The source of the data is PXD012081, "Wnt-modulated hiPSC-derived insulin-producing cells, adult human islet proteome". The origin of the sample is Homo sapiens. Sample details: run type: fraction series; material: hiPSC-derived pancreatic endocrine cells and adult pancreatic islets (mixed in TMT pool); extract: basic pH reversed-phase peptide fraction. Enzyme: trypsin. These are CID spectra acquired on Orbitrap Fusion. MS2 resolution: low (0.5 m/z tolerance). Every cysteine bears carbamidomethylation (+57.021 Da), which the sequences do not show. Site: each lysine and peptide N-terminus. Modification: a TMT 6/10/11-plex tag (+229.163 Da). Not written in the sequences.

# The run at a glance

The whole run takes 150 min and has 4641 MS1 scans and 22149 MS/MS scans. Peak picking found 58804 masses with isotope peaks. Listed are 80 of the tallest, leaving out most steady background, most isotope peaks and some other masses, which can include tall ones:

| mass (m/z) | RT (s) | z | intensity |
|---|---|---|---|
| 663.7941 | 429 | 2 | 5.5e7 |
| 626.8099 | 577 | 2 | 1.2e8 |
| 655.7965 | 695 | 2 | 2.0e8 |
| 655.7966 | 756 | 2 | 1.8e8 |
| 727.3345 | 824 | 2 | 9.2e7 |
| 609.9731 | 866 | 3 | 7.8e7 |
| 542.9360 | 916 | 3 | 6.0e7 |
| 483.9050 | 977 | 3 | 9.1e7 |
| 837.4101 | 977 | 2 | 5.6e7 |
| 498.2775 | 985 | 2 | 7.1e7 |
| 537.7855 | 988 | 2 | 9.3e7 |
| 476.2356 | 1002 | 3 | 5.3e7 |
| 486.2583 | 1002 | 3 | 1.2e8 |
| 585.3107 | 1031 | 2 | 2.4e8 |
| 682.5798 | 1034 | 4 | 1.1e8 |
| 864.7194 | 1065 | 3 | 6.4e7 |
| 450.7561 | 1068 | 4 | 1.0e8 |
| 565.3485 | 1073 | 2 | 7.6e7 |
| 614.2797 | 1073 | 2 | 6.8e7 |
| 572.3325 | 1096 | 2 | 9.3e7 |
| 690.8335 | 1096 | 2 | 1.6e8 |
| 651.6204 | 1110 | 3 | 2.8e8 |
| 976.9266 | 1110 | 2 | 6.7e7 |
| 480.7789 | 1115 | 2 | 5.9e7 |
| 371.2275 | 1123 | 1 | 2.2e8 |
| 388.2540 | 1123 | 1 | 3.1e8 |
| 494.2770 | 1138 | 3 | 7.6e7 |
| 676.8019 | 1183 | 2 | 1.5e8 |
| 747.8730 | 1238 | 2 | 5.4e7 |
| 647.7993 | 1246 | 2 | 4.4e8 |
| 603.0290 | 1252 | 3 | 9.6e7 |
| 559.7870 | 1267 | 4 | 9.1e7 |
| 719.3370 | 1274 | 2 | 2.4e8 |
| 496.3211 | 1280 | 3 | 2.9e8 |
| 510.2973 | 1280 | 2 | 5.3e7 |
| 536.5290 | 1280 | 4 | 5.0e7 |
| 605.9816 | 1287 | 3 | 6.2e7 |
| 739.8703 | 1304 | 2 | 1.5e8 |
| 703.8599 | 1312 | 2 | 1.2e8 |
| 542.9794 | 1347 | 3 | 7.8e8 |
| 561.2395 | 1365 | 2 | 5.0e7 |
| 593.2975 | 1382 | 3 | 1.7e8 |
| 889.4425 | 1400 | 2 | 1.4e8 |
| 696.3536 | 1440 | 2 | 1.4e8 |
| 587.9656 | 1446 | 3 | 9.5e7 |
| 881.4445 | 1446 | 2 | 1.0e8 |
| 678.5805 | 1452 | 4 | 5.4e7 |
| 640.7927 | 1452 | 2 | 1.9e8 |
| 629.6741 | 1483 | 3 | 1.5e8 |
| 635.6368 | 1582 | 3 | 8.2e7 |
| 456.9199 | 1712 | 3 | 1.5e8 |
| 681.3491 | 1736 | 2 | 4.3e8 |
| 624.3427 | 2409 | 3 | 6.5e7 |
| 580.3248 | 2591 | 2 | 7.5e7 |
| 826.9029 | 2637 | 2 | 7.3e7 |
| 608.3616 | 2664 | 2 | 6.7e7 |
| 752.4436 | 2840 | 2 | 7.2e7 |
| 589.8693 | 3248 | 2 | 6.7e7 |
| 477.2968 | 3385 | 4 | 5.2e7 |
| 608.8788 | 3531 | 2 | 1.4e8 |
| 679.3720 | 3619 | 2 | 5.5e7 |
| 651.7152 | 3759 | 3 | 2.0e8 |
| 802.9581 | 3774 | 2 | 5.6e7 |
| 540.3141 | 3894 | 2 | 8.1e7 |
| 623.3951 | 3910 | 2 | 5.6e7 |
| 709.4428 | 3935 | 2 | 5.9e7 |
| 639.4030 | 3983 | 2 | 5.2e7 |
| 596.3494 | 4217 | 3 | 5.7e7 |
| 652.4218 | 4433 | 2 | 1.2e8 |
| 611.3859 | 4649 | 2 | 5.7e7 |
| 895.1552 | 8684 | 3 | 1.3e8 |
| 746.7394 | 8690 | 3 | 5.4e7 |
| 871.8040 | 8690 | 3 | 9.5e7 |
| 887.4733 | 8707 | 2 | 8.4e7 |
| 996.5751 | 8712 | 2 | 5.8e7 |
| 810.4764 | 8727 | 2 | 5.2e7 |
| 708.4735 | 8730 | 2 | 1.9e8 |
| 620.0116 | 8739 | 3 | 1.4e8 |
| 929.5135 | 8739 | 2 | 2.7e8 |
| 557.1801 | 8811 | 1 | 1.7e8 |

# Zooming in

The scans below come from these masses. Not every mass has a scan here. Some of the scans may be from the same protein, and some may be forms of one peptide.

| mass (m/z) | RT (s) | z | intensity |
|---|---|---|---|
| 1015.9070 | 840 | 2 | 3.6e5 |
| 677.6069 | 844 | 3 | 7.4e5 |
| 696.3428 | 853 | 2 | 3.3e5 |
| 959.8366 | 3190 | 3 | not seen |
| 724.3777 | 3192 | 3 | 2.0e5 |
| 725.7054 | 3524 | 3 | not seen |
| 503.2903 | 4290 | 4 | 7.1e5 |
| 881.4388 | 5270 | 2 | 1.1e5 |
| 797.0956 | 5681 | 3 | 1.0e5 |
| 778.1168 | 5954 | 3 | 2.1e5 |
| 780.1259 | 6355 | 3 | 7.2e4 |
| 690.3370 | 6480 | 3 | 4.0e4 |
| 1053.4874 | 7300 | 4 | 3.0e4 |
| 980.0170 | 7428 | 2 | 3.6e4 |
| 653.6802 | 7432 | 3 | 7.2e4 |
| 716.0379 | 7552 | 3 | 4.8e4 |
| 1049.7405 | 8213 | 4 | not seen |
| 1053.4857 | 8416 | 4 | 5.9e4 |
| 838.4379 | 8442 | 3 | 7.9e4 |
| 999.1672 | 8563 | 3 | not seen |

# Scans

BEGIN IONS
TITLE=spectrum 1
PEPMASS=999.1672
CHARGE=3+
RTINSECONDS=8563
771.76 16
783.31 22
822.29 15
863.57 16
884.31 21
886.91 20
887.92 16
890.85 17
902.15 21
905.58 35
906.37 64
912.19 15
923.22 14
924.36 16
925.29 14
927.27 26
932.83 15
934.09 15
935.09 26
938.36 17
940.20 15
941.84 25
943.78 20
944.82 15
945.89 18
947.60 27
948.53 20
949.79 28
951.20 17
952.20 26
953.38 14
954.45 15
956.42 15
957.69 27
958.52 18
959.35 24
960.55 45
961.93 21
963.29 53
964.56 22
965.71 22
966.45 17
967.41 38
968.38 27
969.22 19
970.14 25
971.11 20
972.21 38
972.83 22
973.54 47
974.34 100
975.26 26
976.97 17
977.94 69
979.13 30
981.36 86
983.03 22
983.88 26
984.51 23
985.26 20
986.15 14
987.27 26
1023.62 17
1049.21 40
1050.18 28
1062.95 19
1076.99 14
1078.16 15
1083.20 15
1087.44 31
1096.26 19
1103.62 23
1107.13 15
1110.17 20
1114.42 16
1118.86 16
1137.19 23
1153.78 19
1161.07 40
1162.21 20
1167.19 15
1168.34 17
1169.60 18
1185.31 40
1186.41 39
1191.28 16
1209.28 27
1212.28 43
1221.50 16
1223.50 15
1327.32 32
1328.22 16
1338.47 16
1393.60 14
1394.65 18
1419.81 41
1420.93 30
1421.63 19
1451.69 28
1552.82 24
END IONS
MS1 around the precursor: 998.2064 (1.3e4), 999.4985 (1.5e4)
Best hit: LTETMEDGKTMDYAEVSNTFVR
Probability: 0.95
Runners-up: none in contention
Source protein: DNA-directed RNA polymerase III subunit RPC3 (POLR3C, Q9BUI4)
Peak identities: y15(2+) (974.34), b12(2+) (906.37), y19(2+) (1212.28), y10 (1185.31), y21(2+) (1327.32), b15(2+) (1087.44), b16(2+) (1137.19), y17(2+) (1096.26)

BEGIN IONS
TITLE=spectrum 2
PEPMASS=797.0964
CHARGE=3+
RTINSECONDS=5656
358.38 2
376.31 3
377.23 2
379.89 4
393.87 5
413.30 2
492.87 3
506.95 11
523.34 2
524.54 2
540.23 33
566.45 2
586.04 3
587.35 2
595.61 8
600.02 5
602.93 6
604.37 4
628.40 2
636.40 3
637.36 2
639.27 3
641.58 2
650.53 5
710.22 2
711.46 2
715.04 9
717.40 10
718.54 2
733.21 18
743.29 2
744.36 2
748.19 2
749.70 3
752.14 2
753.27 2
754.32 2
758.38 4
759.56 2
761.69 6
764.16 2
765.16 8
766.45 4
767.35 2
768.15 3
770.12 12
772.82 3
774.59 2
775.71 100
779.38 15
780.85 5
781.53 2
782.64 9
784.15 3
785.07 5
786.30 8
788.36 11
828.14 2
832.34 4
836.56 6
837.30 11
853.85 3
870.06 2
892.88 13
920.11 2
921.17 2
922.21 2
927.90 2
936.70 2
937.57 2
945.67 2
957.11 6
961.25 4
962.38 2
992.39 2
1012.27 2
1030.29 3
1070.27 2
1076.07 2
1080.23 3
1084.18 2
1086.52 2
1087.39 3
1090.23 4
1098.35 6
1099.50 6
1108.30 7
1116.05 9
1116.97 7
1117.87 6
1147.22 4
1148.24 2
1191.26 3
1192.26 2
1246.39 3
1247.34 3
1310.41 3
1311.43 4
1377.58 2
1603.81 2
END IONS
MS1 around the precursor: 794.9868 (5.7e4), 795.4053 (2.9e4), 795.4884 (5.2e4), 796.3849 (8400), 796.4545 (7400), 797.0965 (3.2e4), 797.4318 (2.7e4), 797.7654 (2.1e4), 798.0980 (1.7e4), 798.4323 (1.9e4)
Best hit: KQAPEWTEEDLSQLTR
Probability: 0.99
Runners-up: none in contention
Source protein: DnaJ homolog subfamily C member 1 (DNAJC1, Q96KC8)
Peak identities: b9(2+) (779.38), y15-18(2+) (892.88), b9-18(2+) (770.12), b10(2+) (837.30), b5(2+) (506.95), y6 (717.40), b8(2+) (715.04), b3 (786.30), y7 (832.34), y8 (961.25), y9 (1090.23), a3 (758.38), y8 M+1 (962.38), y11 (1377.58), y6 M+1 (718.54)

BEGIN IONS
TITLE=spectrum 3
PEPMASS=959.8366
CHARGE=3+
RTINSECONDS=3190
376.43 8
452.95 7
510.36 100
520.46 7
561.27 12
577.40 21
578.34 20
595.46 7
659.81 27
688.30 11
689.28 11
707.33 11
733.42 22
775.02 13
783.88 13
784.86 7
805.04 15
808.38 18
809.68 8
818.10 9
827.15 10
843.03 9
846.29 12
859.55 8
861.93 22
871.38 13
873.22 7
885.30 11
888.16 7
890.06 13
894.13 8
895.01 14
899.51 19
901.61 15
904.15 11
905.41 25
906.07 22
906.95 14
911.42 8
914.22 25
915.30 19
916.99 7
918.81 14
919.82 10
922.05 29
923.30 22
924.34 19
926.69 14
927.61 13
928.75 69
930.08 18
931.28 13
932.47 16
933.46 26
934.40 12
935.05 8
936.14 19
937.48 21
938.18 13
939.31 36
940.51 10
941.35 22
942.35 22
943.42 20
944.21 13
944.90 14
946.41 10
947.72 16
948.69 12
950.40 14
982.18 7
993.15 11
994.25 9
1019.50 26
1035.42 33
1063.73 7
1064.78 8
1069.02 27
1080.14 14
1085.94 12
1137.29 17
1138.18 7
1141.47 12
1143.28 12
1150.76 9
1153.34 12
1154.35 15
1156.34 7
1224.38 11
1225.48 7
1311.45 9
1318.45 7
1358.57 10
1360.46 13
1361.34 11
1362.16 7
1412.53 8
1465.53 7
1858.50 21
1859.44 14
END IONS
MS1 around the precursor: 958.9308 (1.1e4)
Best hit: not identified

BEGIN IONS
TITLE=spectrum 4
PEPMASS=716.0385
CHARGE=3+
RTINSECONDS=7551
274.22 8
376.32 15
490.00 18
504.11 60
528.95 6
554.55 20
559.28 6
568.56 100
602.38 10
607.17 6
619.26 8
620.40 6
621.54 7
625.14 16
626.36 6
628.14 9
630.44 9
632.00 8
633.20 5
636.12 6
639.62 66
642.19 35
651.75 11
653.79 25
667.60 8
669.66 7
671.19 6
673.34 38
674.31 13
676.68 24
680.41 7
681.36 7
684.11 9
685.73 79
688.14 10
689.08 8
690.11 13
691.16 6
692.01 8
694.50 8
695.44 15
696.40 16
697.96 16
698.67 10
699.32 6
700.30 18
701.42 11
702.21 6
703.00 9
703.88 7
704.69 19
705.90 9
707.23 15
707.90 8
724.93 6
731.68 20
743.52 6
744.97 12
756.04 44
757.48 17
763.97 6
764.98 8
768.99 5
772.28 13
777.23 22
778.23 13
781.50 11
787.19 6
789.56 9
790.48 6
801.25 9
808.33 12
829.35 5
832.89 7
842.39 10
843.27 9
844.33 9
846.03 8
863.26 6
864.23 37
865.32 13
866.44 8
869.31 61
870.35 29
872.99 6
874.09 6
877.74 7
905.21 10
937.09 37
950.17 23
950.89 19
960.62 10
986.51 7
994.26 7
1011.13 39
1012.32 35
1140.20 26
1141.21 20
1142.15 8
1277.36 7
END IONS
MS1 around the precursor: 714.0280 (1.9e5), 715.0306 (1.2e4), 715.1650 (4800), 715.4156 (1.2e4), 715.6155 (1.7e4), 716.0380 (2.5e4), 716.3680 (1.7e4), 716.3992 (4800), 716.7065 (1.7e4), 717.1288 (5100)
Best hit: VLQDAIHEFSGTSEEVR
Probability: 0.99
Runners-up: none in contention
Source protein: Tetratricopeptide repeat protein 21B (TTC21B, Q7Z4L5)
Peak identities: b8(2+) (568.56), b10(2+) (685.73), y11(2+) (639.62), b6 (869.31), b7(2+) (504.11), y9 (1011.13), y8 (864.23), b15(2+) (937.09), b9(2+) (642.19), b6 M+1 (870.35), y10 (1140.20), y7 (777.23), y10 M+1 (1141.21), y13(2+) (731.68), b11-18(2+) (704.69), y8 M+1 (865.32), y7 M+1 (778.23), y5 (619.26), b16(2+) (986.51), y11 (1277.36)

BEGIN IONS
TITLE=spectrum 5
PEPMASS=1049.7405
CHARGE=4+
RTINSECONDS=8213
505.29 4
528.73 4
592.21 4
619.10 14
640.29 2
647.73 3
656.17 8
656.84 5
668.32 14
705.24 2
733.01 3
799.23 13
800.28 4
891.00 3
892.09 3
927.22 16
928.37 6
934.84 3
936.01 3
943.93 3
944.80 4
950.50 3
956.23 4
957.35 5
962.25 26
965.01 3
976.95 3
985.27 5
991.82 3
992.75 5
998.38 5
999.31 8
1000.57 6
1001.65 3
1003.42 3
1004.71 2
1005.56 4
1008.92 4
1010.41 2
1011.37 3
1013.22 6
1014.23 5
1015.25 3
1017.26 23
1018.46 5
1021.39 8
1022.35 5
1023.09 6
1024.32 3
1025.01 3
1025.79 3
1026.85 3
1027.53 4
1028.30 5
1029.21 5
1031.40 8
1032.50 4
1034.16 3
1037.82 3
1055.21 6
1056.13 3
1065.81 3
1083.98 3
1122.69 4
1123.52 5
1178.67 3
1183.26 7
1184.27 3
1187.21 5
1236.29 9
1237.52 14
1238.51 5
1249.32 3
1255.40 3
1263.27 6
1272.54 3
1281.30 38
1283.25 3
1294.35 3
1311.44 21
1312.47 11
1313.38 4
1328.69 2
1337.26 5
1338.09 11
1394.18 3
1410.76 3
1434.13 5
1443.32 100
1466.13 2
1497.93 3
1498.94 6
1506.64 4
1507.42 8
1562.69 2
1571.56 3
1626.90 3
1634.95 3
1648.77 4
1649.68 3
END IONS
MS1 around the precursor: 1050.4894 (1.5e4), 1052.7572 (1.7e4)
Best hit: GSMYMQQQQPLLSTQDFNM[Oxidation]AADIDPQNADVYHHR isolated at M+1
Probability: 0.90
Runners-up: none in contention
Source protein: Mitochondrial import receptor subunit TOM70 (TOMM70, O94826)
Peak identities: y22(2+) (1281.30), y25(3+) (962.25), b9 (1311.44), b6 (927.22), y21(2+) or b19(2+) (1237.52), y10(2+) (619.10), b4 (668.32), b5 (799.23), b9 M+1 (1312.47), y23(2+) (1338.09), y10 (1236.29), b9(2+) or y17-17(3+) (656.17), b8 (1183.26), b6 M+1 (928.37), b7 (1055.21), b5 M+1 (800.28), y17(2+) (991.82), b7 M+1 (1056.13), b8 M+1 (1184.27), y8 (1011.37)

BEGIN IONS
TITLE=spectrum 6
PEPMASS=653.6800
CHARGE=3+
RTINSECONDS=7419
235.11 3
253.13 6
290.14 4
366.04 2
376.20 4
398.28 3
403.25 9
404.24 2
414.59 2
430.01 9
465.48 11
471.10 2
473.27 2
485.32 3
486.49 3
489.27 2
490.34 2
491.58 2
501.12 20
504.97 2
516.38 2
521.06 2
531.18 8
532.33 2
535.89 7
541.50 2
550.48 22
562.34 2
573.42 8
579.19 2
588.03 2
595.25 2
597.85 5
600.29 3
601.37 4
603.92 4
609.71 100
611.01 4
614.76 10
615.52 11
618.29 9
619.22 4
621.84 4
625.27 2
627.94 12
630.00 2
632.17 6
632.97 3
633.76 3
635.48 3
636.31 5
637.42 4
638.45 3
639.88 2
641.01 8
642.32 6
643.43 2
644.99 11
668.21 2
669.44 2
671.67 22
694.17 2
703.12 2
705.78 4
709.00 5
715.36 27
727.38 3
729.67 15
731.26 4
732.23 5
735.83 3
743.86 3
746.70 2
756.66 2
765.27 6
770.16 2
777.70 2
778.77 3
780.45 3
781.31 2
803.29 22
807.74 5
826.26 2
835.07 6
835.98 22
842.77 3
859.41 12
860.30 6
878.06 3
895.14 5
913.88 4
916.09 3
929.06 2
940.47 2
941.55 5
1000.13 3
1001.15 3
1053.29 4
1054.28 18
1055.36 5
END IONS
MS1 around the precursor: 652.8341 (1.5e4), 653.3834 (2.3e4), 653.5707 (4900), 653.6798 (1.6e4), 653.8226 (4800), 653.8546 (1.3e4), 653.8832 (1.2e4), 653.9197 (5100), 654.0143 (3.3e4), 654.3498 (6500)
Best hit: EIEQEAAVELSQLRD
Probability: 0.90
Runners-up: none in contention
Source protein: Cytochrome b-c1 complex subunit Rieske, mitochondrial (UQCRFS1, P47985)
Peak identities: b14(3+) (609.71), b11(2+) (715.36), b8(2+) (550.48), b10(2+) (671.67), b7(2+) (501.12), b6(2+) (465.48), b9(2+) (614.76), y5 (618.29), y3 (403.25), a3 (573.42), y4 (531.18), y5 M+1 (619.22), y2 (290.14), y4 M+1 (532.33), y3 M+1 (404.24)

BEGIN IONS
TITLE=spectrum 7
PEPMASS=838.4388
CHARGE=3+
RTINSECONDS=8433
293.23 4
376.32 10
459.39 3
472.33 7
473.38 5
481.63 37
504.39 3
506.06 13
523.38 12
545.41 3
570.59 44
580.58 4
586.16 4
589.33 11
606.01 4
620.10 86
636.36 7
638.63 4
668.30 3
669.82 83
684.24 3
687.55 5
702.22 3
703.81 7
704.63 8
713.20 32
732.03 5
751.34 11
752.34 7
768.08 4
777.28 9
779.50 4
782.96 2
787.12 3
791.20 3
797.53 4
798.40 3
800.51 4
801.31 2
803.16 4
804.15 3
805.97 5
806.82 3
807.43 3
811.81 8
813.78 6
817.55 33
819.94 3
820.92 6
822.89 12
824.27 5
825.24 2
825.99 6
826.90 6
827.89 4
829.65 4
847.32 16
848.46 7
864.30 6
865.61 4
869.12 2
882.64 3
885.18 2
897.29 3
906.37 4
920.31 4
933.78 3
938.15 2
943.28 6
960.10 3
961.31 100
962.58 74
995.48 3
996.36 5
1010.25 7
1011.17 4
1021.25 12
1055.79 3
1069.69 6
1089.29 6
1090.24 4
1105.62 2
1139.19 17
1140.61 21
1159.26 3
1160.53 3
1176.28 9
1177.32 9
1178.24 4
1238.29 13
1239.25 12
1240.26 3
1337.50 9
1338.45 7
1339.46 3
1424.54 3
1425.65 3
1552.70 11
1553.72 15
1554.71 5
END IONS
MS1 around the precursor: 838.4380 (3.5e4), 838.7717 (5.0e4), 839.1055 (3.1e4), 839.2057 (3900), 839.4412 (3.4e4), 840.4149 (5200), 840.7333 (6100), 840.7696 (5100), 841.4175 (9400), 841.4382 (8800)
Best hit: NQPDYYEVVSQPIDLM[Oxidation]K
Probability: 0.99
Runners-up: none in contention
Source protein: Protein polybromo-1 (PBRM1, Q86U86)
Peak identities: y6 (961.31), b8(2+) (620.10), b9(2+) (669.82), y6(2+) (481.63), b10(2+) (713.20), b7 (1139.19), b5 (847.32), y2-17 or b6(2+) (506.06), b8 (1238.29), y2 (523.38), y15(2+) (1021.25), b8 M+1 (1239.25), y4 (751.34), b11 (1552.70), y8(2+) (589.33), y1 or y4(2+) (376.32), b11(2+) (777.28), b9 (1337.50), b9 M+1 (1338.45), b5 M+1 (848.46), b2 (472.33), b6 (1010.25), y3 (636.36), y5 (864.30), b6 M+1 (1011.17), b4 (684.24), b10 M+1 (1425.65), b10 (1424.54)

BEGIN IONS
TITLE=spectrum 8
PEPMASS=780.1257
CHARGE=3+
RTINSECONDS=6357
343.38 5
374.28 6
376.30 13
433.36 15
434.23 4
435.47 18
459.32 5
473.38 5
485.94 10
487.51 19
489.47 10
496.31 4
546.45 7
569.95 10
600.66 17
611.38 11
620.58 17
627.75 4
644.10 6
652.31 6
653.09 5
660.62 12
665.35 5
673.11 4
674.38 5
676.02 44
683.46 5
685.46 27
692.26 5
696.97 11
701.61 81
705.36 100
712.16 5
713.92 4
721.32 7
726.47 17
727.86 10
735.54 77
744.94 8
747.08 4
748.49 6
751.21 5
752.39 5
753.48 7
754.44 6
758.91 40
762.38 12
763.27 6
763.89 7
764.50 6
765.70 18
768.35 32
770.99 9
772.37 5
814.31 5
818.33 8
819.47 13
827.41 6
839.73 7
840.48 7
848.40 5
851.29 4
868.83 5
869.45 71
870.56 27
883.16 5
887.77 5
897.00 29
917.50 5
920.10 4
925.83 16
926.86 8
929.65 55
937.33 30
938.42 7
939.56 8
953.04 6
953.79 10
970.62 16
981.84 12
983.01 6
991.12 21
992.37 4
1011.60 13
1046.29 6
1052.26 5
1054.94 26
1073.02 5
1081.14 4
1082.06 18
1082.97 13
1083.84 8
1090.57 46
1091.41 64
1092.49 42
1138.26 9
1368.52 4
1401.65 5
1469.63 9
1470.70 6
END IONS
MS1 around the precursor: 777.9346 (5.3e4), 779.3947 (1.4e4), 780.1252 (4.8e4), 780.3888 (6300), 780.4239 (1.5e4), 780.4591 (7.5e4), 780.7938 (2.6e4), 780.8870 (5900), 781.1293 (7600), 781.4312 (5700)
Best hit: SGILTLDKDYNNIGK
Probability: 0.99
Runners-up: none in contention
Source protein: Protein strawberry notch homolog 1 (SBNO1, A3KN83)
Peak identities: y8(2+) (705.36), b5 or b9(2+) (701.61), b7 (929.65), b12(2+) (897.00), b3 (487.51), b4 (600.66), y2 (433.36), y14(2+) (1011.60), y1 (376.30), y10(2+) (819.47), y4 (660.62), b13(2+) (953.79), y3 (546.45), b8(2+) (644.10), b2 (374.28), y2 M+1 (434.23)

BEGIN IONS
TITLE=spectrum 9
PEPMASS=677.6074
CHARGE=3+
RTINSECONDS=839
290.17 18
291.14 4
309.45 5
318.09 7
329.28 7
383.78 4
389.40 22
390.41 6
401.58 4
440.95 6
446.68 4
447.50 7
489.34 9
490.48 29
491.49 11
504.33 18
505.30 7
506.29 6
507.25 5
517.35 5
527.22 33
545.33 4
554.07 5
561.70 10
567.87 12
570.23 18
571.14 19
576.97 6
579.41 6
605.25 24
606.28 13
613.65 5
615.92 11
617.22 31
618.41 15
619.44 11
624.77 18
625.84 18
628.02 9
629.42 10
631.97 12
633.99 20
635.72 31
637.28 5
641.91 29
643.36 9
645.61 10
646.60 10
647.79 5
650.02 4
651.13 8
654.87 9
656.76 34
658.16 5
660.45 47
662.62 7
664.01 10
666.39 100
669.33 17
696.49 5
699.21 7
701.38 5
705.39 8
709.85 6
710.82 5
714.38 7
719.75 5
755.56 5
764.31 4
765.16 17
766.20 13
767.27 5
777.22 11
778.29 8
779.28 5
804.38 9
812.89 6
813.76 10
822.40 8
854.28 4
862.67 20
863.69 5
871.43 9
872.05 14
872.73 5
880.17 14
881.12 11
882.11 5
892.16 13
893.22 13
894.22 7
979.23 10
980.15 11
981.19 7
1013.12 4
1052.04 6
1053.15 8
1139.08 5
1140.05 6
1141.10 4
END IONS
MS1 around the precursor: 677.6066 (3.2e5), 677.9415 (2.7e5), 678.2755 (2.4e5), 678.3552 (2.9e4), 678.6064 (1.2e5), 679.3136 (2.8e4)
Best hit: VCQCDSN[Deamidated]GDCTDVDR
Probability: 0.85
Runners-up: none in contention
Source protein: Cadherin-2 (CDH2, P19022)
Peak identities: b3 (617.22), y5 (605.25), y3 or b4(2+) (389.40), b9(2+) (633.99), b9-18(2+) (624.77), y4 (504.33), y10(2+) (570.23), y2 (290.17), y6 (765.16), b3 M+1 (618.41), y7 (880.17), b5 (892.16), y5 M+1 (606.28), b4 (777.22), b6 (979.23), b13(2+) (871.43), y11(2+) (628.02), b2 (489.34), b1 (329.28), y4 M+1 (505.30)

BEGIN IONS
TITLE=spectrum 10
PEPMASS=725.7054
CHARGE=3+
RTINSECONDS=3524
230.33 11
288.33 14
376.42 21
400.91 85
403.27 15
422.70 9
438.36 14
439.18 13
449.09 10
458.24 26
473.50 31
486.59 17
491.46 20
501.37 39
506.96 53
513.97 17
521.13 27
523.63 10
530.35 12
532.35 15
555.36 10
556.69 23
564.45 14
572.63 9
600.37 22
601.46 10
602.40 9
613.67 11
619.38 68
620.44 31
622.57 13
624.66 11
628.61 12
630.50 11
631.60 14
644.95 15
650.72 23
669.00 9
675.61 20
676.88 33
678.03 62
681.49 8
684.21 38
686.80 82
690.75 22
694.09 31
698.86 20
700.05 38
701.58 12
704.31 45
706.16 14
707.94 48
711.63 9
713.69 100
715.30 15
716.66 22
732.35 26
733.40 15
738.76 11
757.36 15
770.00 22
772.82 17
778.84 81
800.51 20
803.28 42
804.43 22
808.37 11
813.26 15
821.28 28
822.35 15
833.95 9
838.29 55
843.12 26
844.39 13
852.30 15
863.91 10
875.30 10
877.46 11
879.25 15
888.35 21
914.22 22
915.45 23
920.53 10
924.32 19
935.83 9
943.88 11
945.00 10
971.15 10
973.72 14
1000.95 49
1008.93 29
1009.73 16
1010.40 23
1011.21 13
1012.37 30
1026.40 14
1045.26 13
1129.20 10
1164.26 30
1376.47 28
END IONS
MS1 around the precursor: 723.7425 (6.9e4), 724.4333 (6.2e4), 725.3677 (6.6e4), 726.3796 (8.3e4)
Best hit: EQLDQ[Deamidated]AGSANQALSEDIR
Probability: 0.60
Runners-up: EQ[Deamidated]LDQAGSANQALSEDIR - 0.25
Source protein: Rootletin (CROCC, Q5TZA2)
Peak identities (first sequence): b12-18(2+) (713.69), b11(2+) (686.80), b13(2+) (778.84), y5 (619.38), b11-18(2+) (678.03), b17(2+) (1000.95), y7 (803.28), y5 M+1 (620.44), y6 (732.35), b6 (915.45), y7 M+1 (804.43), b3 (600.37), y3 (403.27), b4 (715.30), y4 (532.35), y6 M+1 (733.40), y2 (288.33), b5 (844.39), y9(2+) (523.63), b3 M+1 (601.46)

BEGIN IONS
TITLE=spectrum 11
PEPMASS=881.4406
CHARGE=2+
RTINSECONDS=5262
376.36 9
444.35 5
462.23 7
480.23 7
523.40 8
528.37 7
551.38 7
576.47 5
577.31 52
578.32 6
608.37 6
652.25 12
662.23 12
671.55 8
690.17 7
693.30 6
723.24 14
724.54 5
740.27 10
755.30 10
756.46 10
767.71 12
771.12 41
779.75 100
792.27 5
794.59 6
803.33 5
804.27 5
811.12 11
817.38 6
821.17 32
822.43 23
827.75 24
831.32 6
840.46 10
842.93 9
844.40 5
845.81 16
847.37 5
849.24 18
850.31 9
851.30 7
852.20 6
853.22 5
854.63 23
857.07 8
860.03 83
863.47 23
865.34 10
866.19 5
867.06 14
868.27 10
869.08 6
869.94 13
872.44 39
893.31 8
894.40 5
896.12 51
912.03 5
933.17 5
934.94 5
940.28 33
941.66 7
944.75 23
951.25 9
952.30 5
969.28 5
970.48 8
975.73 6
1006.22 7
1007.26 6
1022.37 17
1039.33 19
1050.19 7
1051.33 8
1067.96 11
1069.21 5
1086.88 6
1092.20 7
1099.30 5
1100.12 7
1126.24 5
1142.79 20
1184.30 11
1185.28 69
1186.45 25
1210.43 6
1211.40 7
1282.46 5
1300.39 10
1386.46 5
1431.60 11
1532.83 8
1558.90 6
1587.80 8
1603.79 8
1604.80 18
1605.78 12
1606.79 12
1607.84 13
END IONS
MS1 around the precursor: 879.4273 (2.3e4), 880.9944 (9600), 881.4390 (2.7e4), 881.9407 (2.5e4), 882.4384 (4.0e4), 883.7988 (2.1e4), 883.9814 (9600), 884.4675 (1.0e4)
Best hit: TMDYAEVSNTFVR
Probability: 0.99
Runners-up: none in contention
Source protein: DNA-directed RNA polymerase III subunit RPC3 (POLR3C, Q9BUI4)
Peak identities: y10 (1185.28), b3 (577.31), prec-18(2+) (872.44), b6 (940.28), y10 M+1 (1186.45), y7 (822.43), b7 (1039.33), y9 (1022.37), y6 (723.24), y12 (1431.60), b5 (811.12), b4 (740.27), y11 (1300.39), y8 (951.25), b2 (462.23), b3 M+1 (578.32), y7-18 (804.27), y8 M+1 (952.30), y11-18 (1282.46)

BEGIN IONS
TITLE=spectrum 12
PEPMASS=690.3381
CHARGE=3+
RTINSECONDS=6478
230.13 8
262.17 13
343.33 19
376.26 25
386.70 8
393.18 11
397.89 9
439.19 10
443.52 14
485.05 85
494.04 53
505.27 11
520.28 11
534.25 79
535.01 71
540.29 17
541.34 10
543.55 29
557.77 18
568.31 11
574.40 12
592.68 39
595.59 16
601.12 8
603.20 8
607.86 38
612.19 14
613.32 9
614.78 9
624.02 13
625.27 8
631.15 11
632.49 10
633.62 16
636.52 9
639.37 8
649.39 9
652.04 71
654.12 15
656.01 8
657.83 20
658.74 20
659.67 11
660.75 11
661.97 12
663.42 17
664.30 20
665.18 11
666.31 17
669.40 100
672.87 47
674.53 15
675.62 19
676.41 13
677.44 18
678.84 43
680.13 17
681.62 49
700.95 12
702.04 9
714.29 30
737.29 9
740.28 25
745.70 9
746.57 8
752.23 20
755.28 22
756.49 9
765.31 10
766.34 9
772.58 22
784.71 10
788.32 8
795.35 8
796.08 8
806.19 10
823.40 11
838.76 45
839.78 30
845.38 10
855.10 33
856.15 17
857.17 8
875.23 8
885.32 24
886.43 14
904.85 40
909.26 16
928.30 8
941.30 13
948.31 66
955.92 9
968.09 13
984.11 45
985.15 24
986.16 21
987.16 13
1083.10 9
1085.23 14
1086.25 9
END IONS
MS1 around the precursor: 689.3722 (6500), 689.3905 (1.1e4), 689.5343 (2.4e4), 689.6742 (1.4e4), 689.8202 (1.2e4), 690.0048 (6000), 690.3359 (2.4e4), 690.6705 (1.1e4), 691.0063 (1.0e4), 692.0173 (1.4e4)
Best hit: IPTACITVEDAEM[Oxidation]MSR
Probability: 0.95
Runners-up: none in contention
Source protein: Carboxypeptidase Q (CPQ, Q9Y646)
Peak identities: y5 (669.40), b8-18(2+) (534.25), b15(2+) (948.31), y8 (984.11), b13(2+) (838.76), b14(2+) (904.85), y10(2+) (592.68), b9(2+) (607.86), y7 (855.10), y6 (740.28), y8 M+1 (985.15), b6 (885.32), y4 (540.29), y7 M+1 (856.15), b6 M+1 (886.43), b4 (612.19), y2 (262.17), b11(2+) (700.95), y3 (393.18), b12(2+) or y13(2+) (765.31), y11(2+) (649.39), b5(2+) (386.70)

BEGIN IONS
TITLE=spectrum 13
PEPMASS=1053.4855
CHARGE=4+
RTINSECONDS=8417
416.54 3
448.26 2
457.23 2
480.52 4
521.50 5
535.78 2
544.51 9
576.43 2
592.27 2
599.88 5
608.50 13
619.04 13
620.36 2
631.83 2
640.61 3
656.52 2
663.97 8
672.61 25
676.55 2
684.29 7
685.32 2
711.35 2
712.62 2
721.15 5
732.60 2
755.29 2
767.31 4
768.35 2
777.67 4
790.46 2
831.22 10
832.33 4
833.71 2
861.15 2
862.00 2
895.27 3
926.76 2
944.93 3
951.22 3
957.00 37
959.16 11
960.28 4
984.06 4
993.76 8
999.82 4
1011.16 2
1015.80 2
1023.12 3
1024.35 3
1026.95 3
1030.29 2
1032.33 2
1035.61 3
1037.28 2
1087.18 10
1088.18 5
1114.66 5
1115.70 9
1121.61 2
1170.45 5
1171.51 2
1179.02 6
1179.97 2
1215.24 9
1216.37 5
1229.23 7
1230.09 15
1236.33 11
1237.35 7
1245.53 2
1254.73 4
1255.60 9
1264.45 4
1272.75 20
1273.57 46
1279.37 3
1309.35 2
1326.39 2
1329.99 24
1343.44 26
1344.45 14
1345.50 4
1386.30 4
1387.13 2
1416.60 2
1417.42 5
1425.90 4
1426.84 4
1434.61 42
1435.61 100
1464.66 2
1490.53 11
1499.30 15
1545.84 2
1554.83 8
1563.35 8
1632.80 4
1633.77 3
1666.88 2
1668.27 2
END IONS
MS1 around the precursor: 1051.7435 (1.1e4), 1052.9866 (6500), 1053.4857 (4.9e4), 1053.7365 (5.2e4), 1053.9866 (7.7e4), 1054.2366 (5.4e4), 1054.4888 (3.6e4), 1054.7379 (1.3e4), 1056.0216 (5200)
Best hit: GSM[Oxidation]YM[Oxidation]QQQQPLLSTQDFNMAADIDPQNADVYHHR
Probability: 0.99
Runners-up: none in contention
Source protein: Mitochondrial import receptor subunit TOM70 (TOMM70, O94826)
Peak identities: y25(2+) (1434.61), y25(3+) (957.00), b9 (1343.44), y23(2+) (1329.99), y22(2+) (1272.75), b9 M+1 (1344.45), b6 (959.16), y10 (1236.33), b5 (831.22), b7 (1087.18), b8 (1215.24), b4 (684.29), y10 M+1 (1237.35), y21(2+) (1229.23), y20(2+) (1179.02), b7 M+1 (1088.18), b8 M+1 (1216.37), b6 M+1 (960.28), b5 M+1 (832.33), y15(2+) (861.15), b4 M+1 (685.32)

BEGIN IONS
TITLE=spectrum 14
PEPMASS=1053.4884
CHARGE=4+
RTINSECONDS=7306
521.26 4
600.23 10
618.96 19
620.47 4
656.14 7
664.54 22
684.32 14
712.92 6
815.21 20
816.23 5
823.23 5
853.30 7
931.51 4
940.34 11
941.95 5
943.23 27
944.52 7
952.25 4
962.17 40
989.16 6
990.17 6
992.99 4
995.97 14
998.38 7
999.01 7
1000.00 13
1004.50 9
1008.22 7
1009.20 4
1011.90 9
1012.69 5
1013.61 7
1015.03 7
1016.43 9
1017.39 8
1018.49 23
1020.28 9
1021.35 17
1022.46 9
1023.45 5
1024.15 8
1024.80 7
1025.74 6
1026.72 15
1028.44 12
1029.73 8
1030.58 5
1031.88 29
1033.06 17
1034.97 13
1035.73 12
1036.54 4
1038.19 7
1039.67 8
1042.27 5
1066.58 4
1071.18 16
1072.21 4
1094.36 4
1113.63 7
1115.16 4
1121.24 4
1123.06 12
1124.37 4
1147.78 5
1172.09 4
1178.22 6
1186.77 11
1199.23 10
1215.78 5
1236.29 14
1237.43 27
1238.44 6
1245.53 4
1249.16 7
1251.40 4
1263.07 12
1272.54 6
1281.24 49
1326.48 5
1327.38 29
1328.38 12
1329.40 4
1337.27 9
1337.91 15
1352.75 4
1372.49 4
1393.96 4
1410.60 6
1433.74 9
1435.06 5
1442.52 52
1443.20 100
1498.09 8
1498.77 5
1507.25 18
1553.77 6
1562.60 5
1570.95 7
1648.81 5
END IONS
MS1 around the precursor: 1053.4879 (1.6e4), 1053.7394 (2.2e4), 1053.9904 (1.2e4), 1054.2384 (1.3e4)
Best hit: GSM[Oxidation]YMQQQQPLLSTQDFNM[Oxidation]AADIDPQNADVYHHR
Probability: 0.90
Runners-up: none in contention
Source protein: Mitochondrial import receptor subunit TOM70 (TOMM70, O94826)
Peak identities: y25(2+) (1442.52), b20(2+) or y22(2+) (1281.24), y25(3+) (962.17), b9 (1327.38), y21(2+) (1237.43), b6 (943.23), b5 (815.21), y10(2+) (618.96), b7 (1071.18), y23(2+) (1337.91), y10 (1236.29), b4 (684.32), b9 M+1 (1328.38), y19(2+) (1123.06), y20(2+) (1186.77), b8(2+) (600.23), b8 (1199.23), b5 M+1 (816.23), b7 M+1 (1072.21), b19(2+) (1245.53), b3 (521.26), y24(2+) (1393.96)

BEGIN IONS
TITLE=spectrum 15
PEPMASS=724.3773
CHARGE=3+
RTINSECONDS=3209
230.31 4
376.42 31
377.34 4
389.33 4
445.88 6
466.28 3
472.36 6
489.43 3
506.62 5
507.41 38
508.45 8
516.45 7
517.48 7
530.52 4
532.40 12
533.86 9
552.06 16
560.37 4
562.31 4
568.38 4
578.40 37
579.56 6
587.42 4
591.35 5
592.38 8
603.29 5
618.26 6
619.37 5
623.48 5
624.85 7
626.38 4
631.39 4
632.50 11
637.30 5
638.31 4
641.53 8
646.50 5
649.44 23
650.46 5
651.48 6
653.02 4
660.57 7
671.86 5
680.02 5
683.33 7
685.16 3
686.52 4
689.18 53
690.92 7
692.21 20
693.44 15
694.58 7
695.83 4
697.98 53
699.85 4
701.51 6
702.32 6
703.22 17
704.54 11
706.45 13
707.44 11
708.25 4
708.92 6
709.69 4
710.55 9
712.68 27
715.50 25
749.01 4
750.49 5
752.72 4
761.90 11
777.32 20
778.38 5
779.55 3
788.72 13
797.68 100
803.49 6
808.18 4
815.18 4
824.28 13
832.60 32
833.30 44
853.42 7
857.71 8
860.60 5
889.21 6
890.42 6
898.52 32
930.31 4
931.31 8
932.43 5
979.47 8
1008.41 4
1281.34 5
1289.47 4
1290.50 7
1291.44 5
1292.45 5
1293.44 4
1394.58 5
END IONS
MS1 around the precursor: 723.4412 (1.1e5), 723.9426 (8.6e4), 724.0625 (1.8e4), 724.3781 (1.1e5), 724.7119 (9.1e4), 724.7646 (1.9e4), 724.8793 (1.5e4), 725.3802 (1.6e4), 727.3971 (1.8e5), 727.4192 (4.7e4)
Best hit: QAYTGNN[Deamidated]SSQIQAAMK
Probability: 0.55
Runners-up: QAYTGN[Deamidated]NSSQIQAAMK - 0.40
Source protein: Mitochondrial import receptor subunit TOM70 (TOMM70, O94826)
Peak identities (first sequence): b13(2+) (797.68), b11(2+) (697.98), b11-18(2+) (689.18), b14(2+) (833.30), y2 (507.41), y3 (578.40), b15(2+) (898.52), y1 (376.42), y4 (649.44), y5 (777.32), b13-18(2+) (788.72), b10-18(2+) or y4-17 (632.50), b12(2+) (761.90), b8(2+) (533.86), b10(2+) (641.53), b7 (979.47), b3 (592.38), y2 M+1 (508.45), y3 M+1 (579.56), y5 M+1 (778.38), b5 (750.49), y4 M+1 (650.46), y3-18 (560.37), y1 M+1 (377.34), y4-18 (631.39)

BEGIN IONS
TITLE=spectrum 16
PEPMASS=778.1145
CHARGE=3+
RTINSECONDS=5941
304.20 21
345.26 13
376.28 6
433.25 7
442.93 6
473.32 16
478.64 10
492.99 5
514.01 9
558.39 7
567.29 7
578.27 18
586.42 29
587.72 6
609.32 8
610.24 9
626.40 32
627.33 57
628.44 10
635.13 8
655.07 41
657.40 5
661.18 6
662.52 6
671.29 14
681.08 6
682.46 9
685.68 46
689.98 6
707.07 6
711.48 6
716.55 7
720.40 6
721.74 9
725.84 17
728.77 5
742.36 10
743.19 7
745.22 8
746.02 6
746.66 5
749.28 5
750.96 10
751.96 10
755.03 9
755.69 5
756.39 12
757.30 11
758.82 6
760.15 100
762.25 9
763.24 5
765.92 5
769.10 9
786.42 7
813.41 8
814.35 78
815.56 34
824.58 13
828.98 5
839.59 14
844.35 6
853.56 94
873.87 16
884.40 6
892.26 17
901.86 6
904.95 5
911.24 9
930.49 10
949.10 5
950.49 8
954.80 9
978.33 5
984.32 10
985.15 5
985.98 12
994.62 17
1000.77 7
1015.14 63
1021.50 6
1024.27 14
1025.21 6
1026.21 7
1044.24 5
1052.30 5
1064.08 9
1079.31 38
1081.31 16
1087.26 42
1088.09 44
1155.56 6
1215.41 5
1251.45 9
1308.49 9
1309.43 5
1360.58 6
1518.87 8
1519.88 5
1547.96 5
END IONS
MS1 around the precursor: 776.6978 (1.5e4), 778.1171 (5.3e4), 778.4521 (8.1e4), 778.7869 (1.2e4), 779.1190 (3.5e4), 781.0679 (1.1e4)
Best hit: DQLVEPLGPGLKPPEER
Probability: 0.99
Runners-up: none in contention
Source protein: Trifunctional enzyme subunit alpha, mitochondrial (HADHA, P40939)
Peak identities: y12(2+) (760.15), b12(2+) (853.56), b5 (814.35), b15(2+) (1015.14), y5 (627.33), y10(2+) (655.07), b16(2+) (1079.31), y9(2+) (626.40), b3 (586.42), y2 (304.20), y8(2+) (578.27), y16(2+) (994.62), b2 (473.32), y14(2+) (873.87), b1 (345.26), y13(2+) (824.58), y15(2+) (930.49), y12-18(2+) (750.96), y5 M+1 (628.44), y12 (1518.87), a3 (558.39), y3 (433.25), y11(2+) (711.48), y12 M+1 (1519.88), y6(2+) (492.99)

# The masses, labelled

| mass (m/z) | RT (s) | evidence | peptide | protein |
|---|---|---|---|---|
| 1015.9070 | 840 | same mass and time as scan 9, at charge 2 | VCQCDSN[Deamidated]GDCTDVDR | CDH2 |
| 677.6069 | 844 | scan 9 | VCQCDSN[Deamidated]GDCTDVDR | CDH2 |
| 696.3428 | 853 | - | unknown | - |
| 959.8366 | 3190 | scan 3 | unknown | - |
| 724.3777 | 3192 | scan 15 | QAYTGNN[Deamidated]SSQIQAAMK (site uncertain) | TOMM70 |
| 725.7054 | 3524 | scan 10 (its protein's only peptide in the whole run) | EQLDQ[Deamidated]AGSANQALSEDIR (uncertain) | CROCC (rests on one peptide) |
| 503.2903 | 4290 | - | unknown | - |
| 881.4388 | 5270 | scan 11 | TMDYAEVSNTFVR | POLR3C |
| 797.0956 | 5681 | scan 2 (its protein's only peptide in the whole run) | KQAPEWTEEDLSQLTR | DNAJC1 (rests on one peptide) |
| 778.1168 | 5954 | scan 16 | DQLVEPLGPGLKPPEER | HADHA |
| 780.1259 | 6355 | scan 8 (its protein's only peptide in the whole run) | SGILTLDKDYNNIGK | SBNO1 (rests on one peptide) |
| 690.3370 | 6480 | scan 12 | IPTACITVEDAEM[Oxidation]MSR | CPQ |
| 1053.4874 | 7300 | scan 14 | GSM[Oxidation]YMQQQQPLLSTQDFNM[Oxidation]AADIDPQNADVYHHR | TOMM70 |
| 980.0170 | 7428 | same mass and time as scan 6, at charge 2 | EIEQEAAVELSQLRD | UQCRFS1 |
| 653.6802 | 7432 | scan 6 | EIEQEAAVELSQLRD | UQCRFS1 |
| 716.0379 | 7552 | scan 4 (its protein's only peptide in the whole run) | VLQDAIHEFSGTSEEVR | TTC21B (rests on one peptide) |
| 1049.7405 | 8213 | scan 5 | GSMYMQQQQPLLSTQDFNM[Oxidation]AADIDPQNADVYHHR isolated at M+1 | TOMM70 |
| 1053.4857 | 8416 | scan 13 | GSM[Oxidation]YM[Oxidation]QQQQPLLSTQDFNMAADIDPQNADVYHHR | TOMM70 |
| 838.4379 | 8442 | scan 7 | NQPDYYEVVSQPIDLM[Oxidation]K | PBRM1 |
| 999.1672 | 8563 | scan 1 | LTETMEDGKTMDYAEVSNTFVR | POLR3C |

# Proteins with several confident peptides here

- Scans 1 and 11: 2 peptides of DNA-directed RNA polymerase III subunit RPC3 (POLR3C, Q9BUI4). These scans cover residues 129-150 of its 534 residues.
- Scans 5, 13, 14 and 15: 2 peptides of Mitochondrial import receptor subunit TOM70 (TOMM70, O94826). These scans cover residues 374-407 and 448-463 of its 608 residues.